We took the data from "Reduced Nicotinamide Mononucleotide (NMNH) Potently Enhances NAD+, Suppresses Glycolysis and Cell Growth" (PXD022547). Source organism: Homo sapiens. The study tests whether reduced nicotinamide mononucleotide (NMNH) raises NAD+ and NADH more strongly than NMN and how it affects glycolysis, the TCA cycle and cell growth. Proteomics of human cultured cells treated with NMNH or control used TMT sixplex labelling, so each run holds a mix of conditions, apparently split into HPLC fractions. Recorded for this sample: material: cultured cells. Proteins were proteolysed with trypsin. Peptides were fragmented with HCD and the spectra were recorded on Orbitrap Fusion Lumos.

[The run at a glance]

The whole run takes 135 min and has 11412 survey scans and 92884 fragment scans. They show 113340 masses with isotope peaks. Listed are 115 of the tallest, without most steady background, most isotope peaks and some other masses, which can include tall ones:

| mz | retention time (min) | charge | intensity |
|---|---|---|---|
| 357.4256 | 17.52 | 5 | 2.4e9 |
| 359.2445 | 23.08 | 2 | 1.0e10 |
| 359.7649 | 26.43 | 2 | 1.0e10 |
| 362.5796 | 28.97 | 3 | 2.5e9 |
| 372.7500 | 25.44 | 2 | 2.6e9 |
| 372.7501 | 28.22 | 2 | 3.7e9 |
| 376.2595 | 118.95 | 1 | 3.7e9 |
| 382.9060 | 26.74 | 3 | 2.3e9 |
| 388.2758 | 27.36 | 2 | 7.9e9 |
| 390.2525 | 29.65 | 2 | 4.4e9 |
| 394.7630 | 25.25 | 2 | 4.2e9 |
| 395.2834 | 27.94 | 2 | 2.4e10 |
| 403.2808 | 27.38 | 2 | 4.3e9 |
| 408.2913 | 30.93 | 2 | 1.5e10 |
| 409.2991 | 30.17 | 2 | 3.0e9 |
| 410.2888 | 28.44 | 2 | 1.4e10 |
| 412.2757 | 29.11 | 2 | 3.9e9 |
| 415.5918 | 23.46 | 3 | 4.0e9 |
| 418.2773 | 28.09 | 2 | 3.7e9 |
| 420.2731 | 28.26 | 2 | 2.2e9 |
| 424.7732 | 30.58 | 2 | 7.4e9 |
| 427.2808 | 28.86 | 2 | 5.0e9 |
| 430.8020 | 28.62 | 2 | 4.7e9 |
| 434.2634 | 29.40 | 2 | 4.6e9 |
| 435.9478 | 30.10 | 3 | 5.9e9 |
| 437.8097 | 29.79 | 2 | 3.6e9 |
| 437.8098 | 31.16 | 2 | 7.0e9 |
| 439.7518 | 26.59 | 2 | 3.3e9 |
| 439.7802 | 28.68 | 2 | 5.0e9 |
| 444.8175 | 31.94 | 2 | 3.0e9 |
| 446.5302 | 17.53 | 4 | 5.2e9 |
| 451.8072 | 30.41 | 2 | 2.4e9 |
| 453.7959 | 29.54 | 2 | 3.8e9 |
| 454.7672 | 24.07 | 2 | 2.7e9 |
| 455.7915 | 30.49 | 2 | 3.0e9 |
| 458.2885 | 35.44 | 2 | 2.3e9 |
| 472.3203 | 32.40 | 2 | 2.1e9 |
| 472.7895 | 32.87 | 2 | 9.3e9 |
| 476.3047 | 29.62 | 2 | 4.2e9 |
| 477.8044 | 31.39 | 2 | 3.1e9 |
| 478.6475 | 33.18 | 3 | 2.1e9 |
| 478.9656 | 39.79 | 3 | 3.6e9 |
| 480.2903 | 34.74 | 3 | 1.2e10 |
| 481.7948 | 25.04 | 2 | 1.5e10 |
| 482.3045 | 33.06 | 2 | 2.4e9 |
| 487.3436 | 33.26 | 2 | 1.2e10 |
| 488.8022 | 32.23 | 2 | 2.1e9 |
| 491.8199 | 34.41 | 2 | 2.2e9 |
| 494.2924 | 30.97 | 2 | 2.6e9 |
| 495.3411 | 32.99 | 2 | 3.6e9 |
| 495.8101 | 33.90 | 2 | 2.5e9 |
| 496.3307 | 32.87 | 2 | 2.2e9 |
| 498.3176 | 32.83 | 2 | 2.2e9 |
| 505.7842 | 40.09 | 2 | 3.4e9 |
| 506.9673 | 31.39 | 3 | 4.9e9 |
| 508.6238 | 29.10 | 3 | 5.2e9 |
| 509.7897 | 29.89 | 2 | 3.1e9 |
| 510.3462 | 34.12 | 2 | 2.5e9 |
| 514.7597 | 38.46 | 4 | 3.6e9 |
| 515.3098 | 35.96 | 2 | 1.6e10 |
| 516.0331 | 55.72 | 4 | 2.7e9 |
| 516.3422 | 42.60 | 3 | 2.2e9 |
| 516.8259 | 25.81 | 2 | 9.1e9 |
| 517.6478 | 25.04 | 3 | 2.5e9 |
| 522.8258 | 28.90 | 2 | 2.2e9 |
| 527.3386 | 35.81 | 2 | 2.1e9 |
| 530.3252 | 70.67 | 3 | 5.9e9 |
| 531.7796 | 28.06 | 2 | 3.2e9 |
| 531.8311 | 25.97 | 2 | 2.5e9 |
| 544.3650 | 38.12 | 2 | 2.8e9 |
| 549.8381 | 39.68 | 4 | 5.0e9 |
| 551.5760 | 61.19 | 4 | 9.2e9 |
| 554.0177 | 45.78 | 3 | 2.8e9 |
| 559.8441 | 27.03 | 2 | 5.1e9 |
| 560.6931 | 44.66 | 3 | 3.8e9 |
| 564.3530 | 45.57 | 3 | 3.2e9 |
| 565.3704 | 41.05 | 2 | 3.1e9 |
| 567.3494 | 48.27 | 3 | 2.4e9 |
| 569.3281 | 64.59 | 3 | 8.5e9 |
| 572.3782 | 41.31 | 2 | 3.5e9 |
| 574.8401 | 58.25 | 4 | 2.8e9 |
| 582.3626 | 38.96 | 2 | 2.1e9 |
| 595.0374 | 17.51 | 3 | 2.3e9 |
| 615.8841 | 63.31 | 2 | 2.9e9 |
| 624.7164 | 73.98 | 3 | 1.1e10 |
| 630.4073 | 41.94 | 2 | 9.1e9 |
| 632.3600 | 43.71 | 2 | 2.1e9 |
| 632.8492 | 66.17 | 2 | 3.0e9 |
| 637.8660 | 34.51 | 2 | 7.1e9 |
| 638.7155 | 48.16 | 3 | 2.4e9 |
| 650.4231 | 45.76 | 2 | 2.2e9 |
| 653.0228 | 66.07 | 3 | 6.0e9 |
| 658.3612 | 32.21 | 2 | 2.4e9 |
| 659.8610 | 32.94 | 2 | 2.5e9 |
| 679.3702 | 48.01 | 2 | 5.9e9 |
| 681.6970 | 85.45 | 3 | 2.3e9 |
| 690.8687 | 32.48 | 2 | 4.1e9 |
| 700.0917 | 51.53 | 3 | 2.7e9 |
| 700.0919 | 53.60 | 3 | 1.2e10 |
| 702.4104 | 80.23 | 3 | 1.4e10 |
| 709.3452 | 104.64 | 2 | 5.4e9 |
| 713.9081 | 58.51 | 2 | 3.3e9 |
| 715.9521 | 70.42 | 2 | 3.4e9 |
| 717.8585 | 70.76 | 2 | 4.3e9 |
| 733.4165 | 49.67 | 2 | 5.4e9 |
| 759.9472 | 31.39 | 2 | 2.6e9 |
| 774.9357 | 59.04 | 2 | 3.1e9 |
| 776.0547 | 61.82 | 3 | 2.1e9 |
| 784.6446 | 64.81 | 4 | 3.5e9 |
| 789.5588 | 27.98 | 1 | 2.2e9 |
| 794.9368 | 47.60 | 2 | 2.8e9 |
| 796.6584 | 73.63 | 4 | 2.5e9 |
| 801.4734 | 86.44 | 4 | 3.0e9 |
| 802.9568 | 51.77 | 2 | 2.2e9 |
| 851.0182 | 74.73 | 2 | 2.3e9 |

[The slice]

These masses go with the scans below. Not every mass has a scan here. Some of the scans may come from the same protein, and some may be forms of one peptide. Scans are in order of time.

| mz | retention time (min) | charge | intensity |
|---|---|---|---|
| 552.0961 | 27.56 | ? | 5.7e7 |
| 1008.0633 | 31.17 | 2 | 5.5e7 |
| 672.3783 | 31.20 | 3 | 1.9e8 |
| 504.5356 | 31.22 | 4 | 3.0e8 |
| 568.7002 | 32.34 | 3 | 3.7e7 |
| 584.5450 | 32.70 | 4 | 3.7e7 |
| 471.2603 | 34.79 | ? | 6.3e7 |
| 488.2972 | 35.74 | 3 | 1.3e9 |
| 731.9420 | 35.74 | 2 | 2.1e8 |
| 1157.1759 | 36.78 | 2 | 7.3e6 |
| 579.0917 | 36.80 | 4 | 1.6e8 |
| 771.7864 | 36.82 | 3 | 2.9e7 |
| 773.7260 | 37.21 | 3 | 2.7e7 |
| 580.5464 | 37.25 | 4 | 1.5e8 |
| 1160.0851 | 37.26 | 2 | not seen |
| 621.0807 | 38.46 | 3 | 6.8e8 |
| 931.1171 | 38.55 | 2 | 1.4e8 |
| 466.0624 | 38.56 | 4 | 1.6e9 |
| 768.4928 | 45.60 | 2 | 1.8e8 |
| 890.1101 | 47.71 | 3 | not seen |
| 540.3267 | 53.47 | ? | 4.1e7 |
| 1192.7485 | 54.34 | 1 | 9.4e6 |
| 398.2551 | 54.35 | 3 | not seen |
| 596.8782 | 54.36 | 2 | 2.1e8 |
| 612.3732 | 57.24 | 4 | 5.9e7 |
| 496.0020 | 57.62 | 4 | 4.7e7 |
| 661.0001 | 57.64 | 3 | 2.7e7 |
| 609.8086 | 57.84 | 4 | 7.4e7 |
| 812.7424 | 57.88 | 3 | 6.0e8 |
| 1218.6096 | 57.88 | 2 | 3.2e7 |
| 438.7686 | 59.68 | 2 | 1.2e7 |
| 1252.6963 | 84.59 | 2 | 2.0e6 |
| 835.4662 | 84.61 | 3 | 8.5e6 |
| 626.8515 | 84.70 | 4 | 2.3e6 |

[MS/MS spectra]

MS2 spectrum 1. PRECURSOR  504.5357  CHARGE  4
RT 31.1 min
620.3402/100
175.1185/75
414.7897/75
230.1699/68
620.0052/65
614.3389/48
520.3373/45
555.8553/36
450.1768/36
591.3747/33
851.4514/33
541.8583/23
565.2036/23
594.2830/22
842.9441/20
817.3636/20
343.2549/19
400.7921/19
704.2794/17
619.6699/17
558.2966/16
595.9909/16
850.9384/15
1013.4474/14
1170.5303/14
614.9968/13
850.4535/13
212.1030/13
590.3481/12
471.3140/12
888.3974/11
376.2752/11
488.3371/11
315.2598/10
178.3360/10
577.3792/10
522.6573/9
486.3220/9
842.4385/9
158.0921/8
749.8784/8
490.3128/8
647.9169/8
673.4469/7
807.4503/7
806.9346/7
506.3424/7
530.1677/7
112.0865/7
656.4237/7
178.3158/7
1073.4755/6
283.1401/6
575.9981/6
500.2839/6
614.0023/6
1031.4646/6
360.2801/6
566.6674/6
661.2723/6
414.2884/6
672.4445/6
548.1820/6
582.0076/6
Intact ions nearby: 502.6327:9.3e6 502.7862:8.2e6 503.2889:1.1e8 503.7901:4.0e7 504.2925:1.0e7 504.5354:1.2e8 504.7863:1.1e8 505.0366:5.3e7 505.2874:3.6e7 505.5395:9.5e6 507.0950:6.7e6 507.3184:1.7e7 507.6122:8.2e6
Identified fragments: y1 +R (175.1185), y3 +C(cam)D (450.1768), y4 +D (565.2036), y10²⁺ (594.2830), y12³⁺ +QK(tmt) (558.2966), b1 +(tmt)-L (343.2549), b2 +Q (471.3140), b3²⁺ +K(tmt) (414.7897), b5²⁺ +PN (520.3373), b6²⁺ +A (555.8553), b7²⁺ +A (591.3747), b8²⁺ +I (647.9169), b10³⁺ +RD (522.6573), b11³⁺ +C(cam) (575.9981), b12³⁺ +D (614.3389), y1-NH3 (158.0921), y4-NH3 (548.1820), y5-NH3 (704.2794), y6-NH3 (817.3636), y7-NH3 (888.3974), y9-NH3 (1073.4755), y10-NH3 (1170.5303), a1 (315.2598), precursor-NH3⁴⁺ (500.2839), internal PN (212.1030), internal PNA (283.1401), internal QK(tmt) (486.3220), imm R-NH3 (112.0865), cleaved tag (230.1699)
First choice: (tmt)-LQK(tmt)PNAAIRDC(cam)DR, 99%
Protein: Hsc70-interacting protein (ST13, P50502) (or a close relative)

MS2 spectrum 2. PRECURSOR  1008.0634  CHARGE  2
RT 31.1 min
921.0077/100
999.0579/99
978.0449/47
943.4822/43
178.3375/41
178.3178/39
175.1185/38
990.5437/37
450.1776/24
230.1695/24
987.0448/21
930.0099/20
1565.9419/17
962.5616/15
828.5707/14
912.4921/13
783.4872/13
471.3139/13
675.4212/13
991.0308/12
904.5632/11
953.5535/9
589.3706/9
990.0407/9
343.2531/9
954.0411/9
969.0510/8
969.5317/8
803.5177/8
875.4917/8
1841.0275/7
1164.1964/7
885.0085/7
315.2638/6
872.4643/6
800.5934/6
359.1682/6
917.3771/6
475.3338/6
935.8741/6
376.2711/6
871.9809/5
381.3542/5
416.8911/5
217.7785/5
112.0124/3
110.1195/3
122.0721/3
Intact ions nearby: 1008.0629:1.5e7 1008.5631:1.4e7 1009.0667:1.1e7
Same neutral mass as scan 1, at another charge and at about the same time. The peaks in common include that scan's b1, b2, y1 and y3.
Identified fragments: y1 +R (175.1185), y3 +C(cam)D (450.1776), b1 +(tmt)-L (343.2531), b2 +Q (471.3139), b3 +K(tmt) (828.5707), b10 (1565.9419), b10²⁺ (783.4872), b12 +C(cam)D (1841.0275), b12²⁺ (921.0077), b12-NH3²⁺ (912.4921), a1 (315.2638), precursor-H2O²⁺ (999.0579), cleaved tag (230.1695)
First choice: (tmt)-LQK(tmt)PNAAIRDC(cam)DR, 90%
Protein: Hsc70-interacting protein (ST13, P50502) (or a close relative)

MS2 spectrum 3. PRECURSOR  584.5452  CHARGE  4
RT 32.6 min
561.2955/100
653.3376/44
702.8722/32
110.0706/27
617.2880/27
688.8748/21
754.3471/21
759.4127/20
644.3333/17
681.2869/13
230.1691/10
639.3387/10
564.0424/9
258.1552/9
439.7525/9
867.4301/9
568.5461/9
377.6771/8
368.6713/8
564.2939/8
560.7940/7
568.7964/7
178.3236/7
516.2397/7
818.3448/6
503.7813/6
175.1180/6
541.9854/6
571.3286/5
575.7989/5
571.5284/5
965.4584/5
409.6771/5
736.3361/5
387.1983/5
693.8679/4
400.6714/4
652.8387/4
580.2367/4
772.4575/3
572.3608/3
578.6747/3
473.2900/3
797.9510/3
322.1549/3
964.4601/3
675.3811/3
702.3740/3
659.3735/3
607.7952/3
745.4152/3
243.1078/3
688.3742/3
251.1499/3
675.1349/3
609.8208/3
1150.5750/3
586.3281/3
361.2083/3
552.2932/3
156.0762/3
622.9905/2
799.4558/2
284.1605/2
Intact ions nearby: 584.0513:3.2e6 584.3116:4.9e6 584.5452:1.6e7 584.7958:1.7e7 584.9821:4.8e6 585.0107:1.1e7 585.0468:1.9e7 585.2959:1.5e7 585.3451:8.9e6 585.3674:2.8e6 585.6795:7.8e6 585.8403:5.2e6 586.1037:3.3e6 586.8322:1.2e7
Identified fragments: y1 +R (175.1180), y2 +M(ox) (322.1549), y4 +EE (580.2367), y5 +T (681.2869), y6 +H (818.3448), y6²⁺ (409.6771), y10²⁺ (607.7952), b1 +(tmt)-M (361.2083), b3²⁺ +C(cam)K(tmt) (439.7525), b4²⁺ +Q (503.7813), b5²⁺ +D (561.2955), b6²⁺ +P (609.8208), b7²⁺ +S (653.3376), b8²⁺ +V (702.8722), b9²⁺ +L (759.4127), b10³⁺ +H (552.2932), y2-CH4SO (258.1552), y3-CH4SO (387.1983), y4-CH4SO (516.2397), y5-CH4SO (617.2880), y6-CH4SO (754.3471), y6-CH4SO²⁺ (377.6771), y6-H2O²⁺ (400.6714), y7-CH4SO (867.4301), y10-CH4SO²⁺ (575.7989), b7-H2O²⁺ (644.3333), b8-H2O²⁺ (693.8679), precursor-CH4SO⁴⁺ (568.5461), internal LH (251.1499), internal PSV (284.1605), imm H (110.0706), cleaved tag (230.1691), precursor-CH4SO⁴⁺+i (568.7964)
First choice: (tmt)-MC(cam)K(tmt)QDPSVLHTEEM(ox)R, 99%
Protein: Hsc70-interacting protein (ST13, P50502) (or a close relative)

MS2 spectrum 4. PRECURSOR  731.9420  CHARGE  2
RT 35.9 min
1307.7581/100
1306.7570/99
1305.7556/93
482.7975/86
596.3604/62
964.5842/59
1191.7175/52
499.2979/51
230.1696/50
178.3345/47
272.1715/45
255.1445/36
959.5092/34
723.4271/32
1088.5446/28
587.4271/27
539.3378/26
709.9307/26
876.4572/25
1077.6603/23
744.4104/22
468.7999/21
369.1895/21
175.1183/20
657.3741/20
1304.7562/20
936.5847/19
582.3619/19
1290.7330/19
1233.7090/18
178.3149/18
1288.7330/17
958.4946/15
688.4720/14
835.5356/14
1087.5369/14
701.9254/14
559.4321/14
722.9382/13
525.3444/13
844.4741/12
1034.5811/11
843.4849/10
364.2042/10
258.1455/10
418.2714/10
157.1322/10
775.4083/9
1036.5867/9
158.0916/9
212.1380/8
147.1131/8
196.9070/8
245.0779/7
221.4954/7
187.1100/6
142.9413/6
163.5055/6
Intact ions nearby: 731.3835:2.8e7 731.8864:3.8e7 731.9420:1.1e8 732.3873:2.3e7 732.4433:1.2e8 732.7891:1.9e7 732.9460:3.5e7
Identified fragments: y1 +R (175.1183), y2 +P (272.1715), y4 +IN (499.2979), y6 +FE (775.4083), y7 +T (876.4572), b1 +(tmt)-K(tmt) (587.4271), b2 +T (688.4720), b3 +F (835.5356), b4 +E (964.5842), b4²⁺ (482.7975), b5 +I (1077.6603), b5²⁺ (539.3378), b6 +N (1191.7175), b6²⁺ (596.3604), y1-NH3 (158.0916), y2-NH3 (255.1445), y3-NH3 (369.1895), a1 (559.4321), a4 (936.5847), precursor-H2O²⁺ (722.9382), precursor-NH3²⁺ (723.4271), cleaved tag (230.1696)
First choice: (tmt)-K(tmt)TFEINPR, 99%
Protein: Endoplasmin (HSP90B1, P14625) (or a close relative)

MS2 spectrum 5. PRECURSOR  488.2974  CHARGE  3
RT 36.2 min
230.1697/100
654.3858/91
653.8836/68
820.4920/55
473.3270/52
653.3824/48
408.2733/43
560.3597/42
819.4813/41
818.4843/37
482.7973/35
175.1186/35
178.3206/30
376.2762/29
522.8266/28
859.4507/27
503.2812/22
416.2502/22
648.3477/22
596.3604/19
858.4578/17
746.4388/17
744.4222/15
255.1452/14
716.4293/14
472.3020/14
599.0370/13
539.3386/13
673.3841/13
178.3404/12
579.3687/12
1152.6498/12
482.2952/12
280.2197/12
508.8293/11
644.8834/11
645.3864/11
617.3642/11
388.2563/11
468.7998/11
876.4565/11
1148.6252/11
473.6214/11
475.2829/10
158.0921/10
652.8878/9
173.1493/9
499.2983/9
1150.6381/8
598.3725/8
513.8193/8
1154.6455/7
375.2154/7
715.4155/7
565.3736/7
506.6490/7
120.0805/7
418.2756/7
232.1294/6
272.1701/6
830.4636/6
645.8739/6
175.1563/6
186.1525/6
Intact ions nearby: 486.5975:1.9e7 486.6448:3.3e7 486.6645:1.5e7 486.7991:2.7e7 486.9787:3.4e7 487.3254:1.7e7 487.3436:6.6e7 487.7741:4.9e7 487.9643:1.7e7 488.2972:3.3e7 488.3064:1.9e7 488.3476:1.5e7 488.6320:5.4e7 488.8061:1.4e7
Same neutral mass as scan 4, in a different charge state and at about the same time. Shared peaks include that scan's b4²⁺, b5²⁺, b6²⁺, y1, y2, y4 and y7.
Identified fragments: y1 +R (175.1186), y2 +P (272.1701), y4 +IN (499.2983), y7 +TFE (876.4565), b3²⁺ +(tmt)-K(tmt)TF (418.2756), b4²⁺ +E (482.7973), b5²⁺ +I (539.3386), b6²⁺ +N (596.3604), b7²⁺ +P (644.8834), y1-NH3 (158.0921), y2-NH3 (255.1452), precursor-H2O³⁺ (482.2952), imm F (120.0805), cleaved tag (230.1697), b7²⁺+i (645.3864)
First choice: (tmt)-K(tmt)TFEINPR, 99%
Protein: Endoplasmin (HSP90B1, P14625) (or a close relative)

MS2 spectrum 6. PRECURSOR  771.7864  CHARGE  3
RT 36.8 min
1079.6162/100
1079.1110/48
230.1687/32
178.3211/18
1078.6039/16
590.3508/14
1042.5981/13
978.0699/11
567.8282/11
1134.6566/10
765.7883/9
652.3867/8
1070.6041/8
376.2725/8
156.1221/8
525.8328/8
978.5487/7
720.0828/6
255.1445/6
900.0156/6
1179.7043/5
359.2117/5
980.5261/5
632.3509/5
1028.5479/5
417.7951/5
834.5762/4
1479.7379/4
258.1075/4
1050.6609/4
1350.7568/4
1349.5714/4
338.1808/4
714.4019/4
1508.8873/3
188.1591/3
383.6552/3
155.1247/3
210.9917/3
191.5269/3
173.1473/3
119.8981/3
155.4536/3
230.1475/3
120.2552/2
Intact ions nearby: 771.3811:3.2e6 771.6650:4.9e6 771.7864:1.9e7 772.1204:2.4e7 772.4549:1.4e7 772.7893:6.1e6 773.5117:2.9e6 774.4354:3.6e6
Identified fragments: y1 +K(tmt) (376.2725), y3 +K(tmt)T (834.5762), y3²⁺ (417.7951), y5 +SE (1050.6609), y5²⁺ (525.8328), y6 +E (1179.7043), y6²⁺ (590.3508), y9²⁺ +K(tmt)FD (900.0156), y11²⁺ +GV (978.0699), y11³⁺ (652.3867), b1 +(tmt)-E (359.2117), b6 (1134.6566), b6²⁺ (567.8282), b7²⁺ +E (632.3509), b8 +S (1350.7568), precursor-H2O³⁺ (765.7883), cleaved tag (230.1687)
First choice: (tmt)-EGVK(tmt)FDESEK(tmt)TK(tmt), 99%
Protein: Endoplasmin (HSP90B1, P14625)

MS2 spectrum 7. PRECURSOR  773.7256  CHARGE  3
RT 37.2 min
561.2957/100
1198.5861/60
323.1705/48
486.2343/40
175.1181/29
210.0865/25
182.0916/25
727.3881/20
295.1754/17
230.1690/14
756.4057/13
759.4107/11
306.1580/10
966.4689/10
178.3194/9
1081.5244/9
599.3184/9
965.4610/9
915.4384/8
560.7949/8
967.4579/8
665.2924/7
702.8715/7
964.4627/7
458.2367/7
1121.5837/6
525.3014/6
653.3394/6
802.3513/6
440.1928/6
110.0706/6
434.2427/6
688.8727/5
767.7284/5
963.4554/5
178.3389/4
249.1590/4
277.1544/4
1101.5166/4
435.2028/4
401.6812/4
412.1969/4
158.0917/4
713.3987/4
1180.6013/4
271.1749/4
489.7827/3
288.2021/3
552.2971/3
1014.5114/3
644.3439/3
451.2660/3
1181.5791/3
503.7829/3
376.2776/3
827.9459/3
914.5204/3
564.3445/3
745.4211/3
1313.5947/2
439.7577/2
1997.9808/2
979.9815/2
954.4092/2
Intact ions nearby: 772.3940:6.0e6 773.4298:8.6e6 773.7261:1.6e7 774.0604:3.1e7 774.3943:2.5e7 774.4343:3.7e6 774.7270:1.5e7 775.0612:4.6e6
Compared with scan 3, the neutral mass is about 16.00 Da lighter. The peaks in common include scan 3's b3²⁺, b4²⁺, b5²⁺, b7²⁺, b8²⁺, b9²⁺ and y1. Moved by the same mass, divided by the ion's charge: that scan's y2 to 306.1580, y5 to 665.2924, y6 to 802.3513, y6²⁺ to 401.6812.
Identified fragments: y1 +R (175.1181), y2 +M (306.1580), y3 +E (435.2028), y5 +TE (665.2924), y6 +H (802.3513), y6²⁺ (401.6812), y7 +L (915.4384), y8 +V (1014.5114), y9 +S (1101.5166), y10 +P (1198.5861), y11 +D (1313.5947), y14²⁺ +C(cam)K(tmt)Q (979.9815), b3²⁺ +(tmt)-MC(cam)K(tmt) (439.7577), b4²⁺ +Q (503.7829), b5 +D (1121.5837), b5²⁺ (561.2957), b7²⁺ +PS (653.3394), b8²⁺ +V (702.8715), b9²⁺ +L (759.4107), b10²⁺ +H (827.9459), y1-NH3 (158.0917), y10-NH3 (1181.5791), b5-H2O²⁺ (552.2971), b7-H2O²⁺ (644.3439), precursor-H2O³⁺ (767.7284), internal VLHT (451.2660), imm H (110.0706), cleaved tag (230.1690)
First choice: (tmt)-MC(cam)K(tmt)QDPSVLHTEEMR, 99%
Protein: Hsc70-interacting protein (ST13, P50502) (or a close relative)

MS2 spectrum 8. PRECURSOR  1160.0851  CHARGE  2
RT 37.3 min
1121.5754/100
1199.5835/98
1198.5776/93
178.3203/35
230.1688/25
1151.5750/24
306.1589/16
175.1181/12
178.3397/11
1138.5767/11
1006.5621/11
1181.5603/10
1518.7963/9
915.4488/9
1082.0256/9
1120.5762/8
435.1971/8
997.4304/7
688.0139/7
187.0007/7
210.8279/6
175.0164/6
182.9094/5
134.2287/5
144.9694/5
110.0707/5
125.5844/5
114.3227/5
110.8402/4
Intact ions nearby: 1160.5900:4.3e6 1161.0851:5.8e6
Same neutral mass as scan 7, at another charge and at about the same time. The peaks in common include that scan's b5, y1, y2, y3, y7 and y10.
Identified fragments: y1 +R (175.1181), y2 +M (306.1589), y3 +E (435.1971), y7 (915.4488), y10 +PSV (1198.5776), b4 (1006.5621), b5 +D (1121.5754), y10-NH3 (1181.5603), precursor-NH3²⁺ (1151.5750), imm H (110.0707), cleaved tag (230.1688), y10+i (1199.5835)
First choice: (tmt)-MC(cam)K(tmt)QDPSVLHTEEMR, 90%
Protein: Hsc70-interacting protein (ST13, P50502) (or a close relative)

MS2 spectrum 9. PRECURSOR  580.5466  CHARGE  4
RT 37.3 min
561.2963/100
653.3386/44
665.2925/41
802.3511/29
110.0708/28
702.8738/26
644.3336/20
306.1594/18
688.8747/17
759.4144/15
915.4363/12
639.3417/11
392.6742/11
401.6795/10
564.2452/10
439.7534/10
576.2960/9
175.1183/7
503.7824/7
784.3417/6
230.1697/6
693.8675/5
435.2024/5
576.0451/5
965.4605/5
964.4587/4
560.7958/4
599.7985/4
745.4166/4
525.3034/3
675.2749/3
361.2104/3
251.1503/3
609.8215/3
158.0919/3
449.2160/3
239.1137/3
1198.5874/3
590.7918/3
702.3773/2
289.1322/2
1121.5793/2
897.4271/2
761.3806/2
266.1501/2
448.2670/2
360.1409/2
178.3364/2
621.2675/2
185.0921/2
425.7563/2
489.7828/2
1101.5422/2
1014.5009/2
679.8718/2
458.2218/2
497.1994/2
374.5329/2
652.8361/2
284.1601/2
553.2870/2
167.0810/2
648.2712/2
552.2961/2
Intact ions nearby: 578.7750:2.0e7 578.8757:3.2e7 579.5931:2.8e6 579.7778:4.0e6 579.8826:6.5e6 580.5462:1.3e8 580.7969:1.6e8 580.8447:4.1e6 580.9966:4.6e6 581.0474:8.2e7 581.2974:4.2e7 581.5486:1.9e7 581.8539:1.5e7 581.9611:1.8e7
The same neutral mass as scan 8, in a different charge state and at about the same time. Shared peaks include that scan's b5, y1, y2, y3, y7 and y10.
Identified fragments: y1 +R (175.1183), y2 +M (306.1594), y3 +E (435.2024), y4 +E (564.2452), y5 +T (665.2925), y6 +H (802.3511), y6²⁺ (401.6795), y7 +L (915.4363), y7²⁺ (458.2218), y8 +V (1014.5009), y9 +S (1101.5422), y10 +P (1198.5874), y10²⁺ (599.7985), b1 +(tmt)-M (361.2104), b3²⁺ +C(cam)K(tmt) (439.7534), b4²⁺ +Q (503.7824), b5 +D (1121.5793), b5²⁺ (561.2963), b6²⁺ +P (609.8215), b7²⁺ +S (653.3386), b8²⁺ +V (702.8738), b9²⁺ +L (759.4144), b10³⁺ +H (552.2961), y1-NH3 (158.0919), y2-NH3 (289.1322), y5-NH3 (648.2712), y6-H2O (784.3417), y6-H2O²⁺ (392.6742), y7-H2O (897.4271), y7-H2O²⁺ (449.2160), y10-H2O²⁺ (590.7918), b7-H2O²⁺ (644.3336), b8-H2O²⁺ (693.8675), precursor-H2O⁴⁺ (576.0451), precursor-NH3⁴⁺ (576.2960), internal PS-H2O (167.0810), internal PS (185.0921), internal HT (239.1137), internal LH (251.1503), internal PSV-H2O (266.1501), internal PSV (284.1601), internal TEE (360.1409), internal HTEE (497.1994), internal C(cam)K(tmt)QD (761.3806), imm H (110.0708), cleaved tag (230.1697)
First choice: (tmt)-MC(cam)K(tmt)QDPSVLHTEEMR, 99%
Protein: Hsc70-interacting protein (ST13, P50502) (or a close relative)

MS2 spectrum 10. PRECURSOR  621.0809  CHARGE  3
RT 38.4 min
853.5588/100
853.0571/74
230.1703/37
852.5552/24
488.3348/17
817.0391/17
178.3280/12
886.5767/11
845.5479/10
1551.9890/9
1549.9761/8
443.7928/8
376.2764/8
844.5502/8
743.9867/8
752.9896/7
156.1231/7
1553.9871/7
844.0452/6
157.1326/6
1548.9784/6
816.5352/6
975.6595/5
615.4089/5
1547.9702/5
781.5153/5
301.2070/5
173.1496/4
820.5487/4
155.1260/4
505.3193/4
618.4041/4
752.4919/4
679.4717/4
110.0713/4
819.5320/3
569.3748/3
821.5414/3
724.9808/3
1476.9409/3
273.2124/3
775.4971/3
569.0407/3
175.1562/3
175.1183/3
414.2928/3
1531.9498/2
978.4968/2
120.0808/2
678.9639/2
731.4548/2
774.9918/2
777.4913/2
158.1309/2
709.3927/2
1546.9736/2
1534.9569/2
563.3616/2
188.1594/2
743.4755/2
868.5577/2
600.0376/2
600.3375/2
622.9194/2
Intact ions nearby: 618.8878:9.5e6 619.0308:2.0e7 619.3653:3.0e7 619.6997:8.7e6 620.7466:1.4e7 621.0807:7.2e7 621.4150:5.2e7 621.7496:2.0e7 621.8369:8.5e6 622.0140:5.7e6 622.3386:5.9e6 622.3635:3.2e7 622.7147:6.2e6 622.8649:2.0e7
Identified fragments: y1 +K(tmt) (376.2764), y2 +E (505.3193), y3 +I (618.4041), y4 +K(tmt) (975.6595), y4²⁺ (488.3348), b1 +(tmt)-A (301.2070), b2 +L (414.2928), b4 +K(tmt)D (886.5767), b4²⁺ (443.7928), b6²⁺ +K(tmt)I (678.9639), a1 (273.2124), precursor-NH3³⁺ (615.4089), cleaved tag (230.1703), b6²⁺+i (679.4717)
First choice: (tmt)-ALK(tmt)DK(tmt)IEK(tmt), 65% or (tmt)-AIK(tmt)DK(tmt)IEK(tmt), 35%
The I/L forms fit the peaks equally well.
Protein: Endoplasmin (HSP90B1, P14625) (or a close relative)

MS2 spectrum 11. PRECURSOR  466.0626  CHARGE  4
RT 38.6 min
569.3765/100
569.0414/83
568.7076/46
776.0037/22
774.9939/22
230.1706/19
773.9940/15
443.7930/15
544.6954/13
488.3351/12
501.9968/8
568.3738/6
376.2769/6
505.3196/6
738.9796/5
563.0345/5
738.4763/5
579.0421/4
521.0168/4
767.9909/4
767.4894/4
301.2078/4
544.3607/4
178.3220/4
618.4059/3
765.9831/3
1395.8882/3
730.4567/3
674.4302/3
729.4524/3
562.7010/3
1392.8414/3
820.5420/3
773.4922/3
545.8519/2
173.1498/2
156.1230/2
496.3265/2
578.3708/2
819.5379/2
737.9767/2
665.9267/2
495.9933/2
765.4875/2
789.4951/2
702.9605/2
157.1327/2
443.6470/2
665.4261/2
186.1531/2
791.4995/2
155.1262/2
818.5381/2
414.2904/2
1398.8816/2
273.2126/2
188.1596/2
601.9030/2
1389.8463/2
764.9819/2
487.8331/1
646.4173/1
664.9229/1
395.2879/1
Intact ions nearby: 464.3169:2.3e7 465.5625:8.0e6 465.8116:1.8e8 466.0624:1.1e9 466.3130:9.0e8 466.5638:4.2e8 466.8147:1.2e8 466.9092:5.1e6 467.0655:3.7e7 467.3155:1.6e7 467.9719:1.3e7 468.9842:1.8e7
Identified fragments: y1 +K(tmt) (376.2769), y2 +E (505.3196), y3 +I (618.4059), y4²⁺ +K(tmt) (488.3351), y5²⁺ +D (545.8519), y7³⁺ +LK(tmt) (521.0168), b1 +(tmt)-A (301.2078), b2 +L (414.2904), b4²⁺ +K(tmt)D (443.7930), b7³⁺ +K(tmt)IE (495.9933), a1 (273.2126), cleaved tag (230.1706), b7³⁺+i (496.3265)
First choice: (tmt)-ALK(tmt)DK(tmt)IEK(tmt), 60% or (tmt)-AIK(tmt)DK(tmt)IEK(tmt), 30%
The I/L forms fit the peaks equally well.
Protein: Endoplasmin (HSP90B1, P14625) (or a close relative)

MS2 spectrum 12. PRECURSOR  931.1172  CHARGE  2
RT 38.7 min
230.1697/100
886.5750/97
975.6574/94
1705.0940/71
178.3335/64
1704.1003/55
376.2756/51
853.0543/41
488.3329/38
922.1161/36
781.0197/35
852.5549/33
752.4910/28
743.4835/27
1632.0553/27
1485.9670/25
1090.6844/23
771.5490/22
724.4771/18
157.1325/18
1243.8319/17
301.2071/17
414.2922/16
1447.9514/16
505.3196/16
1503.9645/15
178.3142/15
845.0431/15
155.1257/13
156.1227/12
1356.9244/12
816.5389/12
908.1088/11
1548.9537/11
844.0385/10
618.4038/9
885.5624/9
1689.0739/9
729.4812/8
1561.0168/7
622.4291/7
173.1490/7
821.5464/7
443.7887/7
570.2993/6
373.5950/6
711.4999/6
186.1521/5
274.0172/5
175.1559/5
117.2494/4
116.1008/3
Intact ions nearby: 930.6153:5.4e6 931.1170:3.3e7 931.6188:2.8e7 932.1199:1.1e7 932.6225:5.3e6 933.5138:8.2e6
Identified fragments: y1 +K(tmt) (376.2756), y2 +E (505.3196), y3 +I (618.4038), y4 +K(tmt) (975.6574), y4²⁺ (488.3329), y5 +D (1090.6844), y6 +K(tmt) (1447.9514), y6²⁺ (724.4771), y7 +L (1561.0168), y7²⁺ (781.0197), b1 +(tmt)-A (301.2071), b2 +L (414.2922), b3 +K(tmt) (771.5490), b4 +D (886.5750), b4²⁺ (443.7887), b5 +K(tmt) (1243.8319), b5²⁺ (622.4291), b6 +I (1356.9244), b7 +E (1485.9670), b7²⁺ (743.4835), precursor-H2O²⁺ (922.1161), cleaved tag (230.1697)
First choice: (tmt)-ALK(tmt)DK(tmt)IEK(tmt), 65% or (tmt)-AIK(tmt)DK(tmt)IEK(tmt), 35%
The I/L forms fit the peaks equally well.
Protein: Endoplasmin (HSP90B1, P14625) (or a close relative)

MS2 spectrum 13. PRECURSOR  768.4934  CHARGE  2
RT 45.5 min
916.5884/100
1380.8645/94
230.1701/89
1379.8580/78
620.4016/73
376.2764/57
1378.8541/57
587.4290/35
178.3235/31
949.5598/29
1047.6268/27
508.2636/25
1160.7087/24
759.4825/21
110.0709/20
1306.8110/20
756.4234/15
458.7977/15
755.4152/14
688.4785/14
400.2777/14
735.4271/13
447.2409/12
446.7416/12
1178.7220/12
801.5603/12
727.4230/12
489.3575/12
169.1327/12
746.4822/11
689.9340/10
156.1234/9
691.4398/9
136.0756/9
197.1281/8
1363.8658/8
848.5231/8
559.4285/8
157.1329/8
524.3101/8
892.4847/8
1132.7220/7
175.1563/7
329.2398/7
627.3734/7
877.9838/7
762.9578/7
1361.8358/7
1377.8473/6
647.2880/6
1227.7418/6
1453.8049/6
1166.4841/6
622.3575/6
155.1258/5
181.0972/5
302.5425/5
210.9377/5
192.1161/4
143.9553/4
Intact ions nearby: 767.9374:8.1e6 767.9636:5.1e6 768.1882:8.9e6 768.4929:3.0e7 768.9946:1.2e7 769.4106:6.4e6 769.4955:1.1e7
Identified fragments: y1 +K(tmt) (376.2764), y2 +I (489.3575), y3 +M (620.4016), y4 +D (735.4271), y6 +TL (949.5598), b1 +(tmt)-K(tmt) (587.4290), b2 +T (688.4785), b3 +L (801.5603), b4 +D (916.5884), b4²⁺ (458.7977), b5 +M (1047.6268), b6 +I (1160.7087), a1 (559.4285), a6 (1132.7220), precursor-H2O²⁺ (759.4825), cleaved tag (230.1701)
First choice: (tmt)-K(tmt)TLDMIK(tmt), 99%
Protein: Endoplasmin (HSP90B1, P14625) (or a close relative)

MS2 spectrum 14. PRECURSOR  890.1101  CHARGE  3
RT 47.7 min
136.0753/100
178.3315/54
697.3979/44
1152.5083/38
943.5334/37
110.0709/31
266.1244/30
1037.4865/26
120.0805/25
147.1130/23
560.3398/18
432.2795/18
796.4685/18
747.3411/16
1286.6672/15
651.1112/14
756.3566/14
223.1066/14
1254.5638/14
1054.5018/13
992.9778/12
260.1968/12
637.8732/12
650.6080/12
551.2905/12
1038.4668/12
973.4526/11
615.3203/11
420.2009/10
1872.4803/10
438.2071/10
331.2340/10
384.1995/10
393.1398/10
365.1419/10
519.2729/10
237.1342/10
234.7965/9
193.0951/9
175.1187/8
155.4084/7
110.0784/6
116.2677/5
Identified fragments: -
First choice: not identified

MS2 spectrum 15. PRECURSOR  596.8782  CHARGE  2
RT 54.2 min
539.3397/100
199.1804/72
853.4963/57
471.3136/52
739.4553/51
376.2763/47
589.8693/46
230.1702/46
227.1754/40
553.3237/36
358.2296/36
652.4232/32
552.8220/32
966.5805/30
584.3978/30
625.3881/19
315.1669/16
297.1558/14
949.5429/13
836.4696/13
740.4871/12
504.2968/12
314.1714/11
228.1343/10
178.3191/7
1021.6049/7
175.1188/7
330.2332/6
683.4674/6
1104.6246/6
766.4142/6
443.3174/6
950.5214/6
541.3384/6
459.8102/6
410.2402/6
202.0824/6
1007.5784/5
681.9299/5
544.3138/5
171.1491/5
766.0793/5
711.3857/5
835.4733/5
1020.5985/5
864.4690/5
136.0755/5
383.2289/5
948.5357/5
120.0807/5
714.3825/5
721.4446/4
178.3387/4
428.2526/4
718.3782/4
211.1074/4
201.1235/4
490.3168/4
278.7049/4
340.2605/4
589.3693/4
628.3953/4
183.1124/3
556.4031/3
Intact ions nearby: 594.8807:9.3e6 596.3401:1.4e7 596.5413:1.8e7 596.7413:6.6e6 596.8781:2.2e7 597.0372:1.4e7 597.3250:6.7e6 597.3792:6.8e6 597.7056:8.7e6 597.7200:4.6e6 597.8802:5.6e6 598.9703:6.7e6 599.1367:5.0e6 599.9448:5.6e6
Identified fragments: y1 +K(tmt) (376.2763), y2 +Y (539.3397), y3 +L (652.4232), y4 +S (739.4553), y5 +N (853.4963), y6 +I (966.5805), b2 +LI (227.1754), b3 +I (340.2605), b5 +NS (541.3384), y4-H2O (721.4446), y5-NH3 (836.4696), a2 (199.1804), internal SL-H2O (183.1124), internal SL (201.1235), internal NS (202.0824), internal IN (228.1343), internal INS-H2O (297.1558), internal INS (315.1669), internal IINS (428.2526), imm Y (136.0755), cleaved tag (230.1702)
First choice: LIINSLYK(tmt), 99%
Protein: Endoplasmin (HSP90B1, P14625)

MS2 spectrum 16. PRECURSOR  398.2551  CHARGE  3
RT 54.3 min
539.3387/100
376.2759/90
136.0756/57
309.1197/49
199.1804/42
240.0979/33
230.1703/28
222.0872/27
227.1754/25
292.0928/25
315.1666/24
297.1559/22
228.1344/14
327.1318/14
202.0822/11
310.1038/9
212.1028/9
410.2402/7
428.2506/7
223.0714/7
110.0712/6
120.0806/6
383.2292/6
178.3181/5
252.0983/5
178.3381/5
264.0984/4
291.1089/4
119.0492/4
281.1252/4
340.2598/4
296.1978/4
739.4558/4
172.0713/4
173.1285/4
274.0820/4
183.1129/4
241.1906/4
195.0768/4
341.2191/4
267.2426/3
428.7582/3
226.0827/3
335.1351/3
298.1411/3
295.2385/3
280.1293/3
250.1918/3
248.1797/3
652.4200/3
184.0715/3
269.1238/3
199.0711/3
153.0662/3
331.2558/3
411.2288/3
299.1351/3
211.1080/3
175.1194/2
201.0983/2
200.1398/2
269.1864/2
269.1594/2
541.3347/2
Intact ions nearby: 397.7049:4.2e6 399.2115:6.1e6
The same neutral mass as scan 15, in a different charge state and at about the same time. The peaks in common include scan 15's b2, b3, b5, y1, y2, y3 and y4.
Identified fragments: y1 +K(tmt) (376.2759), y2 +Y (539.3387), y3 +L (652.4200), y4 +S (739.4558), b2 +LI (227.1754), b3 +I (340.2598), b5 +NS (541.3347), a2 (199.1804), internal NS-H2O (184.0715), internal IN-CO (200.1398), internal NS (202.0822), internal IN (228.1344), internal INS-H2O (297.1559), internal INS (315.1666), internal IIN (341.2191), internal IINS (428.2506), imm Y (136.0756), cleaved tag (230.1703)
First choice: LIINSLYK(tmt), 99%
Protein: Endoplasmin (HSP90B1, P14625)

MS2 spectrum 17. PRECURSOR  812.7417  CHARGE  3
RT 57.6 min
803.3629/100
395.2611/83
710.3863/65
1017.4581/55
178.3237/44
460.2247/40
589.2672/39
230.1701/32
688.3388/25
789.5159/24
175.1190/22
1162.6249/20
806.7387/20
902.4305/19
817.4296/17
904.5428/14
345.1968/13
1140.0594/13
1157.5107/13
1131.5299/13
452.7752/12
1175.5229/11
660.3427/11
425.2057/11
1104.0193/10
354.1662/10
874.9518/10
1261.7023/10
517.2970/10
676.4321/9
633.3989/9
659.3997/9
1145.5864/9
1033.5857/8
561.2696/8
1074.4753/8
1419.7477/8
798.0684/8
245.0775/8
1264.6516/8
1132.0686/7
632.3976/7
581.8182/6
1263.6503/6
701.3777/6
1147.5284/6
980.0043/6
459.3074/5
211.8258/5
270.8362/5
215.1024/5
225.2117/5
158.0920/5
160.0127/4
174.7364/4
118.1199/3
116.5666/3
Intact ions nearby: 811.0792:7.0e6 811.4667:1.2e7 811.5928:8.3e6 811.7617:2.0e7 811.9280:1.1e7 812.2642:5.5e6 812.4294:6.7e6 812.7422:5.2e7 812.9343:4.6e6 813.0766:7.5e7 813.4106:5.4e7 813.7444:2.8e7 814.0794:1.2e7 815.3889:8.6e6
Identified fragments: y1 +R (175.1190), y4 +GK(tmt)S (676.4321), y5 +L (789.5159), y5²⁺ (395.2611), y6 +D (904.5428), y6²⁺ (452.7752), y7 +E (1033.5857), y7²⁺ (517.2970), y8 +E (1162.6249), y8²⁺ (581.8182), y9 +V (1261.7023), y11²⁺ +GT (710.3863), y13²⁺ +VD (817.4296), y14²⁺ +D (874.9518), b1 +(tmt)-D (345.1968), b2 +D (460.2247), b3 +E (589.2672), b4 +V (688.3388), b5 +D (803.3629), b6 +V (902.4305), b7 +D (1017.4581), b8 +G (1074.4753), b9 +T (1175.5229), y1-NH3 (158.0920), y4-NH3 (659.3997), y11-H2O²⁺ (701.3777), y16-H2O²⁺ (980.0043), b9-H2O (1157.5107), a3 (561.2696), a4 (660.3427), a9 (1147.5284), precursor-H2O³⁺ (806.7387), internal VD (215.1024), internal DE (245.0775), cleaved tag (230.1701)
First choice: (tmt)-DDEVDVDGTVEEDLGK(tmt)SR, 99%
Protein: Endoplasmin (HSP90B1, P14625)

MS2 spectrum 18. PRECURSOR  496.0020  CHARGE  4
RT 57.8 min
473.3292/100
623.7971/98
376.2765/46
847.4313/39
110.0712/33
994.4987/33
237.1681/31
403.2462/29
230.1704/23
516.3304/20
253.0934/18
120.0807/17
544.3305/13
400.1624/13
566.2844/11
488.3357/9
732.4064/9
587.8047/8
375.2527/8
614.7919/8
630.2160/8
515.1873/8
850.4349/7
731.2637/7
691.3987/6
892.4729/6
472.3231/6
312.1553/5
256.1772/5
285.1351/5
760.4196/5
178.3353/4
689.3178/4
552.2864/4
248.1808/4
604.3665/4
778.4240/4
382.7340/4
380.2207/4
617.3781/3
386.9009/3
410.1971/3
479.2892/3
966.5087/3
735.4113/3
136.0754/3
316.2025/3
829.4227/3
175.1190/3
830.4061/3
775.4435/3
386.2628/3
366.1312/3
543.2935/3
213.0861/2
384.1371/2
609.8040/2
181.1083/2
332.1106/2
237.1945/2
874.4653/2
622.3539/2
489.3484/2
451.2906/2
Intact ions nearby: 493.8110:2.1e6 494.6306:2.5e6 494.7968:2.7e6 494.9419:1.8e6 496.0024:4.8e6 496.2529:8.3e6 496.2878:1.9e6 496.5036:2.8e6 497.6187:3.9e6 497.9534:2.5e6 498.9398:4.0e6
Identified fragments: y1 +K(tmt) (376.2765), y2 +P (473.3292), y2²⁺ (237.1681), y3 +M (604.3665), y4 +M (735.4113), y5 +D (850.4349), b2 +RV (256.1772), b3 +F (403.2462), b4 +I (516.3304), b5 +T (617.3781), b6 +D (732.4064), b7 +D (847.4313), b8 +F (994.4987), b9²⁺ +H (566.2844), b10²⁺ +D (623.7971), b11²⁺ +M (689.3178), b2-NH3²⁺ (120.0807), b7-H2O (829.4227), b7-NH3 (830.4061), b10-H2O²⁺ (614.7919), a3 (375.2527), a4 (488.3357), a8 (966.5087), internal HD (253.0934), internal FH (285.1351), internal TDD (332.1106), internal HDM (384.1371), internal DFH (400.1624), internal DDFH (515.1873), imm H (110.0712), cleaved tag (230.1704)
First choice: RVFITDDFHDMMPK(tmt), 99%
Protein: Endoplasmin (HSP90B1, P14625)

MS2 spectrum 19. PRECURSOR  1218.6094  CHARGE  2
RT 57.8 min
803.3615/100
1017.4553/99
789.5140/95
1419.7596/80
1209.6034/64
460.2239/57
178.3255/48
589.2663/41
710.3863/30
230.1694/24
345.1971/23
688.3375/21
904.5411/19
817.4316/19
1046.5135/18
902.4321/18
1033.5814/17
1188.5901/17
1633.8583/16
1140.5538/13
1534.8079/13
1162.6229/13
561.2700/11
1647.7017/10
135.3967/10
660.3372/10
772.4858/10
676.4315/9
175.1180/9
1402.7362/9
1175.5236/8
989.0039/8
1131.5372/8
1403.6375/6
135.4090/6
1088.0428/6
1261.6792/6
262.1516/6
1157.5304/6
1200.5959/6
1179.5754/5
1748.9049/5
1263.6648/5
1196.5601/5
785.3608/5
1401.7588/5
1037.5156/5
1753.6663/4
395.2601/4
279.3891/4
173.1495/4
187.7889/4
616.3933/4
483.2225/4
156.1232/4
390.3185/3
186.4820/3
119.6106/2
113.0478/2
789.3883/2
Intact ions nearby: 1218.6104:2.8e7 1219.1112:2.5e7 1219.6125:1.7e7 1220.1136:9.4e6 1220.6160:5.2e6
The same neutral mass as scan 17, at another charge and at about the same time. Shared peaks include scan 17's y4, y5, y6, y7, y8, y9, y11²⁺ and y13²⁺.
Identified fragments: y1 +R (175.1180), y2 +S (262.1516), y4 +GK(tmt) (676.4315), y5 +L (789.5140), y6 +D (904.5411), y7 +E (1033.5814), y8 +E (1162.6229), y9 +V (1261.6792), y11 +GT (1419.7596), y11²⁺ (710.3863), y12 +D (1534.8079), y13 +V (1633.8583), y13²⁺ (817.4316), y14 +D (1748.9049), y16²⁺ +EV (989.0039), y17²⁺ +D (1046.5135), b1 +(tmt)-D (345.1971), b2 +D (460.2239), b3 +E (589.2663), b4 +V (688.3375), b5 +D (803.3615), b6 +V (902.4321), b7 +D (1017.4553), b9 +GT (1175.5236), b11 +VE (1403.6375), b13 +ED (1647.7017), b16²⁺ +LGK(tmt) (1088.0428), y5-NH3 (772.4858), y11-H2O (1401.7588), y11-NH3 (1402.7362), y17-H2O²⁺ (1037.5156), b5-H2O (785.3608), b9-H2O (1157.5304), a3 (561.2700), a4 (660.3372), precursor-H2O²⁺ (1209.6034), cleaved tag (230.1694)
First choice: (tmt)-DDEVDVDGTVEEDLGK(tmt)SR, 99%
Protein: Endoplasmin (HSP90B1, P14625)

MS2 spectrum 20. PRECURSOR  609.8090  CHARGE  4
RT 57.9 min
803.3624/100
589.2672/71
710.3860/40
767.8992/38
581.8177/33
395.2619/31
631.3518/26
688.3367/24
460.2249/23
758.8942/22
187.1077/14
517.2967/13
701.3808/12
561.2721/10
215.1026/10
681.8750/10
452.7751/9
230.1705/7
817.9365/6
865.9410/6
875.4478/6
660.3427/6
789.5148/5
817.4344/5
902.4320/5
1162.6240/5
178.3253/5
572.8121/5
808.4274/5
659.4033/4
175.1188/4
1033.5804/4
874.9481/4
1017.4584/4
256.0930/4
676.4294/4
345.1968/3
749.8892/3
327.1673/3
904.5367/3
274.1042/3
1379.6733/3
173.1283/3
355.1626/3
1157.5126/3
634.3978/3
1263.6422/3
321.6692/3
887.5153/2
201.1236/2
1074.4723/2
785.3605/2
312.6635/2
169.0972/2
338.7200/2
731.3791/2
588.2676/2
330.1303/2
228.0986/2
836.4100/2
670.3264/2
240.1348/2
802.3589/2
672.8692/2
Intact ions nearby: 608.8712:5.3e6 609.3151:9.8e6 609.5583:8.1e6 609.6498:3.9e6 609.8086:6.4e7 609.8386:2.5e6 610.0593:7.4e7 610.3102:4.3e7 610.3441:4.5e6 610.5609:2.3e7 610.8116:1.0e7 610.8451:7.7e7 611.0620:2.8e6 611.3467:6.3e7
Same neutral mass as scan 19, in a different charge state and at about the same time. The peaks in common include that scan's y1, y4, y5, y6, y7, y8, y11²⁺ and y13²⁺.
Identified fragments: y1 +R (175.1188), y4 +GK(tmt)S (676.4294), y4²⁺ (338.7200), y5 +L (789.5148), y5²⁺ (395.2619), y6 +D (904.5367), y6²⁺ (452.7751), y7 +E (1033.5804), y7²⁺ (517.2967), y8 +E (1162.6240), y8²⁺ (581.8177), y9²⁺ +V (631.3518), y10²⁺ +T (681.8750), y11²⁺ +G (710.3860), y12²⁺ +D (767.8992), y13²⁺ +V (817.4344), y14²⁺ +D (874.9481), b1 +(tmt)-D (345.1968), b2 +D (460.2249), b3 +E (589.2672), b4 +V (688.3367), b5 +D (803.3624), b6 +V (902.4320), b7 +D (1017.4584), b8 +G (1074.4723), y4-NH3 (659.4033), y6-NH3 (887.5153), y8-H2O²⁺ (572.8121), y10-H2O²⁺ (672.8692), y11-H2O²⁺ (701.3808), y12-H2O²⁺ (758.8942), y13-H2O²⁺ (808.4274), y14-H2O²⁺ (865.9410), b4-H2O (670.3264), b9-H2O (1157.5126), a3 (561.2721), a4 (660.3427), internal TV-CO (173.1283), internal VD-CO (187.1077), internal TV (201.1236), internal VD (215.1026), internal DGT-H2O (256.0930), internal DGT (274.1042), internal DVD (330.1303), cleaved tag (230.1705), y13²⁺+i (817.9365), y14²⁺+i (875.4478)
First choice: (tmt)-DDEVDVDGTVEEDLGK(tmt)SR, 99%
Protein: Endoplasmin (HSP90B1, P14625)

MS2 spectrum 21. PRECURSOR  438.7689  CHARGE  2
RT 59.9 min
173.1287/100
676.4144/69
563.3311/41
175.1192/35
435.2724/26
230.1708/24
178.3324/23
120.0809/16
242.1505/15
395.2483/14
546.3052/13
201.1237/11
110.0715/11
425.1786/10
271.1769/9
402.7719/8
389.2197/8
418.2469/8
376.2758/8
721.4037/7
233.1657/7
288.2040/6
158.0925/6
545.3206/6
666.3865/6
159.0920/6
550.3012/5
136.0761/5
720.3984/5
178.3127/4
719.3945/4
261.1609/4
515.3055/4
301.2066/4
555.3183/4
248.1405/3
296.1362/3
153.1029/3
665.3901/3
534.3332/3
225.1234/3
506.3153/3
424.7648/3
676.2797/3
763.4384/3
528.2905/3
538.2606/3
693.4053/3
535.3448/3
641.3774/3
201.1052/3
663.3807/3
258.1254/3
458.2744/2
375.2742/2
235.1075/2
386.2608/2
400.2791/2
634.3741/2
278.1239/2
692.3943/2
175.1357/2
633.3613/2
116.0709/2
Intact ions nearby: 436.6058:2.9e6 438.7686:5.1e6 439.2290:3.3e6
Identified fragments: -
First choice: unassigned

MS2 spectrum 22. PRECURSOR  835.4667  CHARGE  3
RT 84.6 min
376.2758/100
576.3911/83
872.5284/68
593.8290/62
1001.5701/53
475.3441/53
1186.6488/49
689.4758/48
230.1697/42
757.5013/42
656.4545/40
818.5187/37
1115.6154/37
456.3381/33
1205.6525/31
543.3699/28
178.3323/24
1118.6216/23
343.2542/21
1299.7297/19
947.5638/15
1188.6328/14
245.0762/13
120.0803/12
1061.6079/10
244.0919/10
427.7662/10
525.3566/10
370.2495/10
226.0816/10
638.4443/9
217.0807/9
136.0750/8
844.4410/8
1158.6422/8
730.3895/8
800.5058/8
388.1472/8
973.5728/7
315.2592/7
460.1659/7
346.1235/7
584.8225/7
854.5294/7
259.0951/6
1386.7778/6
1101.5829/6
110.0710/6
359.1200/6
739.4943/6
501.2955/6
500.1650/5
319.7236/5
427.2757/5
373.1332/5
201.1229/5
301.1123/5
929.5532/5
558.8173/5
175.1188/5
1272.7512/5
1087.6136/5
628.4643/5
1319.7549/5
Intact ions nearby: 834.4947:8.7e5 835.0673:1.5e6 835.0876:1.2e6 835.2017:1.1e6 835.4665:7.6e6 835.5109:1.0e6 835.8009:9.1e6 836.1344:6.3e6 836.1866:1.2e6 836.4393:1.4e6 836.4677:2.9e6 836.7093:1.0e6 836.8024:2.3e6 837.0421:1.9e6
Identified fragments: y1 +K(tmt) (376.2758), y2 +V (475.3441), y3 +T (576.3911), y4 +L (689.4758), y5 +E (818.5187), y6 +E (947.5638), y7 +N (1061.6079), y8 +G (1118.6216), y9 +S (1205.6525), b1 +(tmt)-L (343.2542), b2 +I (456.3381), b3 +S (543.3699), b4 +L (656.4545), b5 +T (757.5013), b6 +D (872.5284), b7 +E (1001.5701), b8 +N (1115.6154), b9 +A (1186.6488), b10 +L (1299.7297), b11 +S (1386.7778), y5-H2O (800.5058), y6-H2O (929.5532), y9-NH3 (1188.6328), b3-H2O (525.3566), b4-H2O (638.4443), b5-H2O (739.4943), a1 (315.2592), a7 (973.5728), a8 (1087.6136), internal IS (201.1229), internal TD (217.0807), internal EN-H2O (226.0816), internal EN (244.0919), internal DE (245.0762), internal GNE (301.1123), internal TDE (346.1235), internal DEN (359.1200), internal NEE (373.1332), internal SGNE (388.1472), internal TDEN (460.1659), cleaved tag (230.1697)
First choice: (tmt)-LISLTDENALSGNEELTVK(tmt), 99%
Protein: Endoplasmin (HSP90B1, P14625)

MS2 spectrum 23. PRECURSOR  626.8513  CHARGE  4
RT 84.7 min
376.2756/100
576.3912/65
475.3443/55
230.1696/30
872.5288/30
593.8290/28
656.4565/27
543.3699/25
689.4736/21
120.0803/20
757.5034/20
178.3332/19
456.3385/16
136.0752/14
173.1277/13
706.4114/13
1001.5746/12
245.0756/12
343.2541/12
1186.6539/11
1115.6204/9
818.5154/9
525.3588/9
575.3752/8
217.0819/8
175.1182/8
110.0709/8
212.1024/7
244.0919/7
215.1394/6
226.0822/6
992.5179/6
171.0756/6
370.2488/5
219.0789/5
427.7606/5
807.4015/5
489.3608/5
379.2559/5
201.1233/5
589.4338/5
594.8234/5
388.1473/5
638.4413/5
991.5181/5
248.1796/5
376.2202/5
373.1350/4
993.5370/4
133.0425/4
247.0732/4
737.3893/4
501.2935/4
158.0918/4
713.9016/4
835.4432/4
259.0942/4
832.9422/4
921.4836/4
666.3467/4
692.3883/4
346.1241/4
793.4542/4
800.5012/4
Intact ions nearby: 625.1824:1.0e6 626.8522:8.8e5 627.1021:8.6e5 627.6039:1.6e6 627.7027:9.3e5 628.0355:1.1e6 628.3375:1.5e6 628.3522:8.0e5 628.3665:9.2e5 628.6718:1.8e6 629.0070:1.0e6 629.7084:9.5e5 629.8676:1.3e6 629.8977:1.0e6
The same neutral mass as scan 22, in a different charge state and at about the same time. Shared peaks include scan 22's b7, b8, b9, y1, y2, y3, y4 and y5.
Identified fragments: y1 +K(tmt) (376.2756), y2 +V (475.3443), y3 +T (576.3912), y4 +L (689.4736), y5 +E (818.5154), b1 +(tmt)-L (343.2541), b2 +I (456.3385), b3 +S (543.3699), b4 +L (656.4565), b5 +T (757.5034), b6 +D (872.5288), b7 +E (1001.5746), b8 +N (1115.6204), b9 +A (1186.6539), y5-H2O (800.5012), y9-NH3²⁺ (594.8234), b3-H2O (525.3588), b4-H2O (638.4413), internal IS-CO (173.1277), internal IS (201.1233), internal LT (215.1394), internal TD (217.0819), internal EN-H2O (226.0822), internal EN (244.0919), internal DE (245.0756), internal EE (259.0942), internal TDE (346.1241), internal NEE (373.1350), internal SGNE (388.1473), cleaved tag (230.1696)
First choice: (tmt)-LISLTDENALSGNEELTVK(tmt), 99%
Protein: Endoplasmin (HSP90B1, P14625)

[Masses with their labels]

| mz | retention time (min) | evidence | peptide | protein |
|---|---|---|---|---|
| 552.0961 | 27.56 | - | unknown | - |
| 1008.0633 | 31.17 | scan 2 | (tmt)-LQK(tmt)PNAAIRDC(cam)DR | ST13 (or a close relative) |
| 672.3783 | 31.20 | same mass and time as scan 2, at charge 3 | (tmt)-LQK(tmt)PNAAIRDC(cam)DR | ST13 (or a close relative) |
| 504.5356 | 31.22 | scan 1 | (tmt)-LQK(tmt)PNAAIRDC(cam)DR | ST13 (or a close relative) |
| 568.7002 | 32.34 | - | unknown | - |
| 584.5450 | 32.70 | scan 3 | (tmt)-MC(cam)K(tmt)QDPSVLHTEEM(ox)R | ST13 (or a close relative) |
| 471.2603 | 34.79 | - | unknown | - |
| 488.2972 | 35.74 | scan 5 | (tmt)-K(tmt)TFEINPR | HSP90B1 (or a close relative) |
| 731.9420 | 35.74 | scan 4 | (tmt)-K(tmt)TFEINPR | HSP90B1 (or a close relative) |
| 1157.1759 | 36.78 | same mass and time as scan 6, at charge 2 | (tmt)-EGVK(tmt)FDESEK(tmt)TK(tmt) | HSP90B1 |
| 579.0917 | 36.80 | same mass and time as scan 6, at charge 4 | (tmt)-EGVK(tmt)FDESEK(tmt)TK(tmt) | HSP90B1 |
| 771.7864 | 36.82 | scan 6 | (tmt)-EGVK(tmt)FDESEK(tmt)TK(tmt) | HSP90B1 |
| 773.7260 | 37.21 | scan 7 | (tmt)-MC(cam)K(tmt)QDPSVLHTEEMR | ST13 (or a close relative) |
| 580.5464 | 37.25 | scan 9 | (tmt)-MC(cam)K(tmt)QDPSVLHTEEMR | ST13 (or a close relative) |
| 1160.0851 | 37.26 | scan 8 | (tmt)-MC(cam)K(tmt)QDPSVLHTEEMR | ST13 (or a close relative) |
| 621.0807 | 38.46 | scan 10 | (tmt)-ALK(tmt)DK(tmt)IEK(tmt) (I or L uncertain) | HSP90B1 (or a close relative) |
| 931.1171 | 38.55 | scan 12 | (tmt)-ALK(tmt)DK(tmt)IEK(tmt) (I or L uncertain) | HSP90B1 (or a close relative) |
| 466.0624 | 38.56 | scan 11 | (tmt)-ALK(tmt)DK(tmt)IEK(tmt) (I or L uncertain) | HSP90B1 (or a close relative) |
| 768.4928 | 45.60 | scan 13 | (tmt)-K(tmt)TLDMIK(tmt) | HSP90B1 (or a close relative) |
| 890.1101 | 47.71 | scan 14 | unknown | - |
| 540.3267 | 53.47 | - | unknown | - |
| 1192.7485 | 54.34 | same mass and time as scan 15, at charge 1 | LIINSLYK(tmt) | HSP90B1 |
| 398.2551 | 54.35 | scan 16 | LIINSLYK(tmt) | HSP90B1 |
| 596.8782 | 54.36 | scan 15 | LIINSLYK(tmt) | HSP90B1 |
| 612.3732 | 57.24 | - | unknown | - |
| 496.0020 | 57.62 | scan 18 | RVFITDDFHDMMPK(tmt) | HSP90B1 |
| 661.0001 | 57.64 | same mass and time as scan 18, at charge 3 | RVFITDDFHDMMPK(tmt) | HSP90B1 |
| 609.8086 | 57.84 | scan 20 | (tmt)-DDEVDVDGTVEEDLGK(tmt)SR | HSP90B1 |
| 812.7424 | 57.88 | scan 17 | (tmt)-DDEVDVDGTVEEDLGK(tmt)SR | HSP90B1 |
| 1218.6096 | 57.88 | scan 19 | (tmt)-DDEVDVDGTVEEDLGK(tmt)SR | HSP90B1 |
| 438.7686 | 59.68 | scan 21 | unknown | - |
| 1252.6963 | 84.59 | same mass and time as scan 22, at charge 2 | (tmt)-LISLTDENALSGNEELTVK(tmt) | HSP90B1 |
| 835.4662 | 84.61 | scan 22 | (tmt)-LISLTDENALSGNEELTVK(tmt) | HSP90B1 |
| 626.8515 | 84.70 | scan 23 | (tmt)-LISLTDENALSGNEELTVK(tmt) | HSP90B1 |

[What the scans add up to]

- Scans 1, 2, 3, 7, 8 and 9: 2 peptides of Hsc70-interacting protein (ST13, P50502). These scans cover residues 15-29 and 161-173 of its 369 residues. Each could also come from a close relative.
- Scans 4, 5, 6, 10, 11, 12, 13, 15, 16, 17, 18, 19, 20, 22 and 23: 8 peptides of Endoplasmin (HSP90B1, P14625). These scans cover residues 22-39, 88-95, 117-135, 415-428, 467-473, 594-605, 626-633 and 683-690 of its 803 residues. 3 of the peptides could also come from a close relative.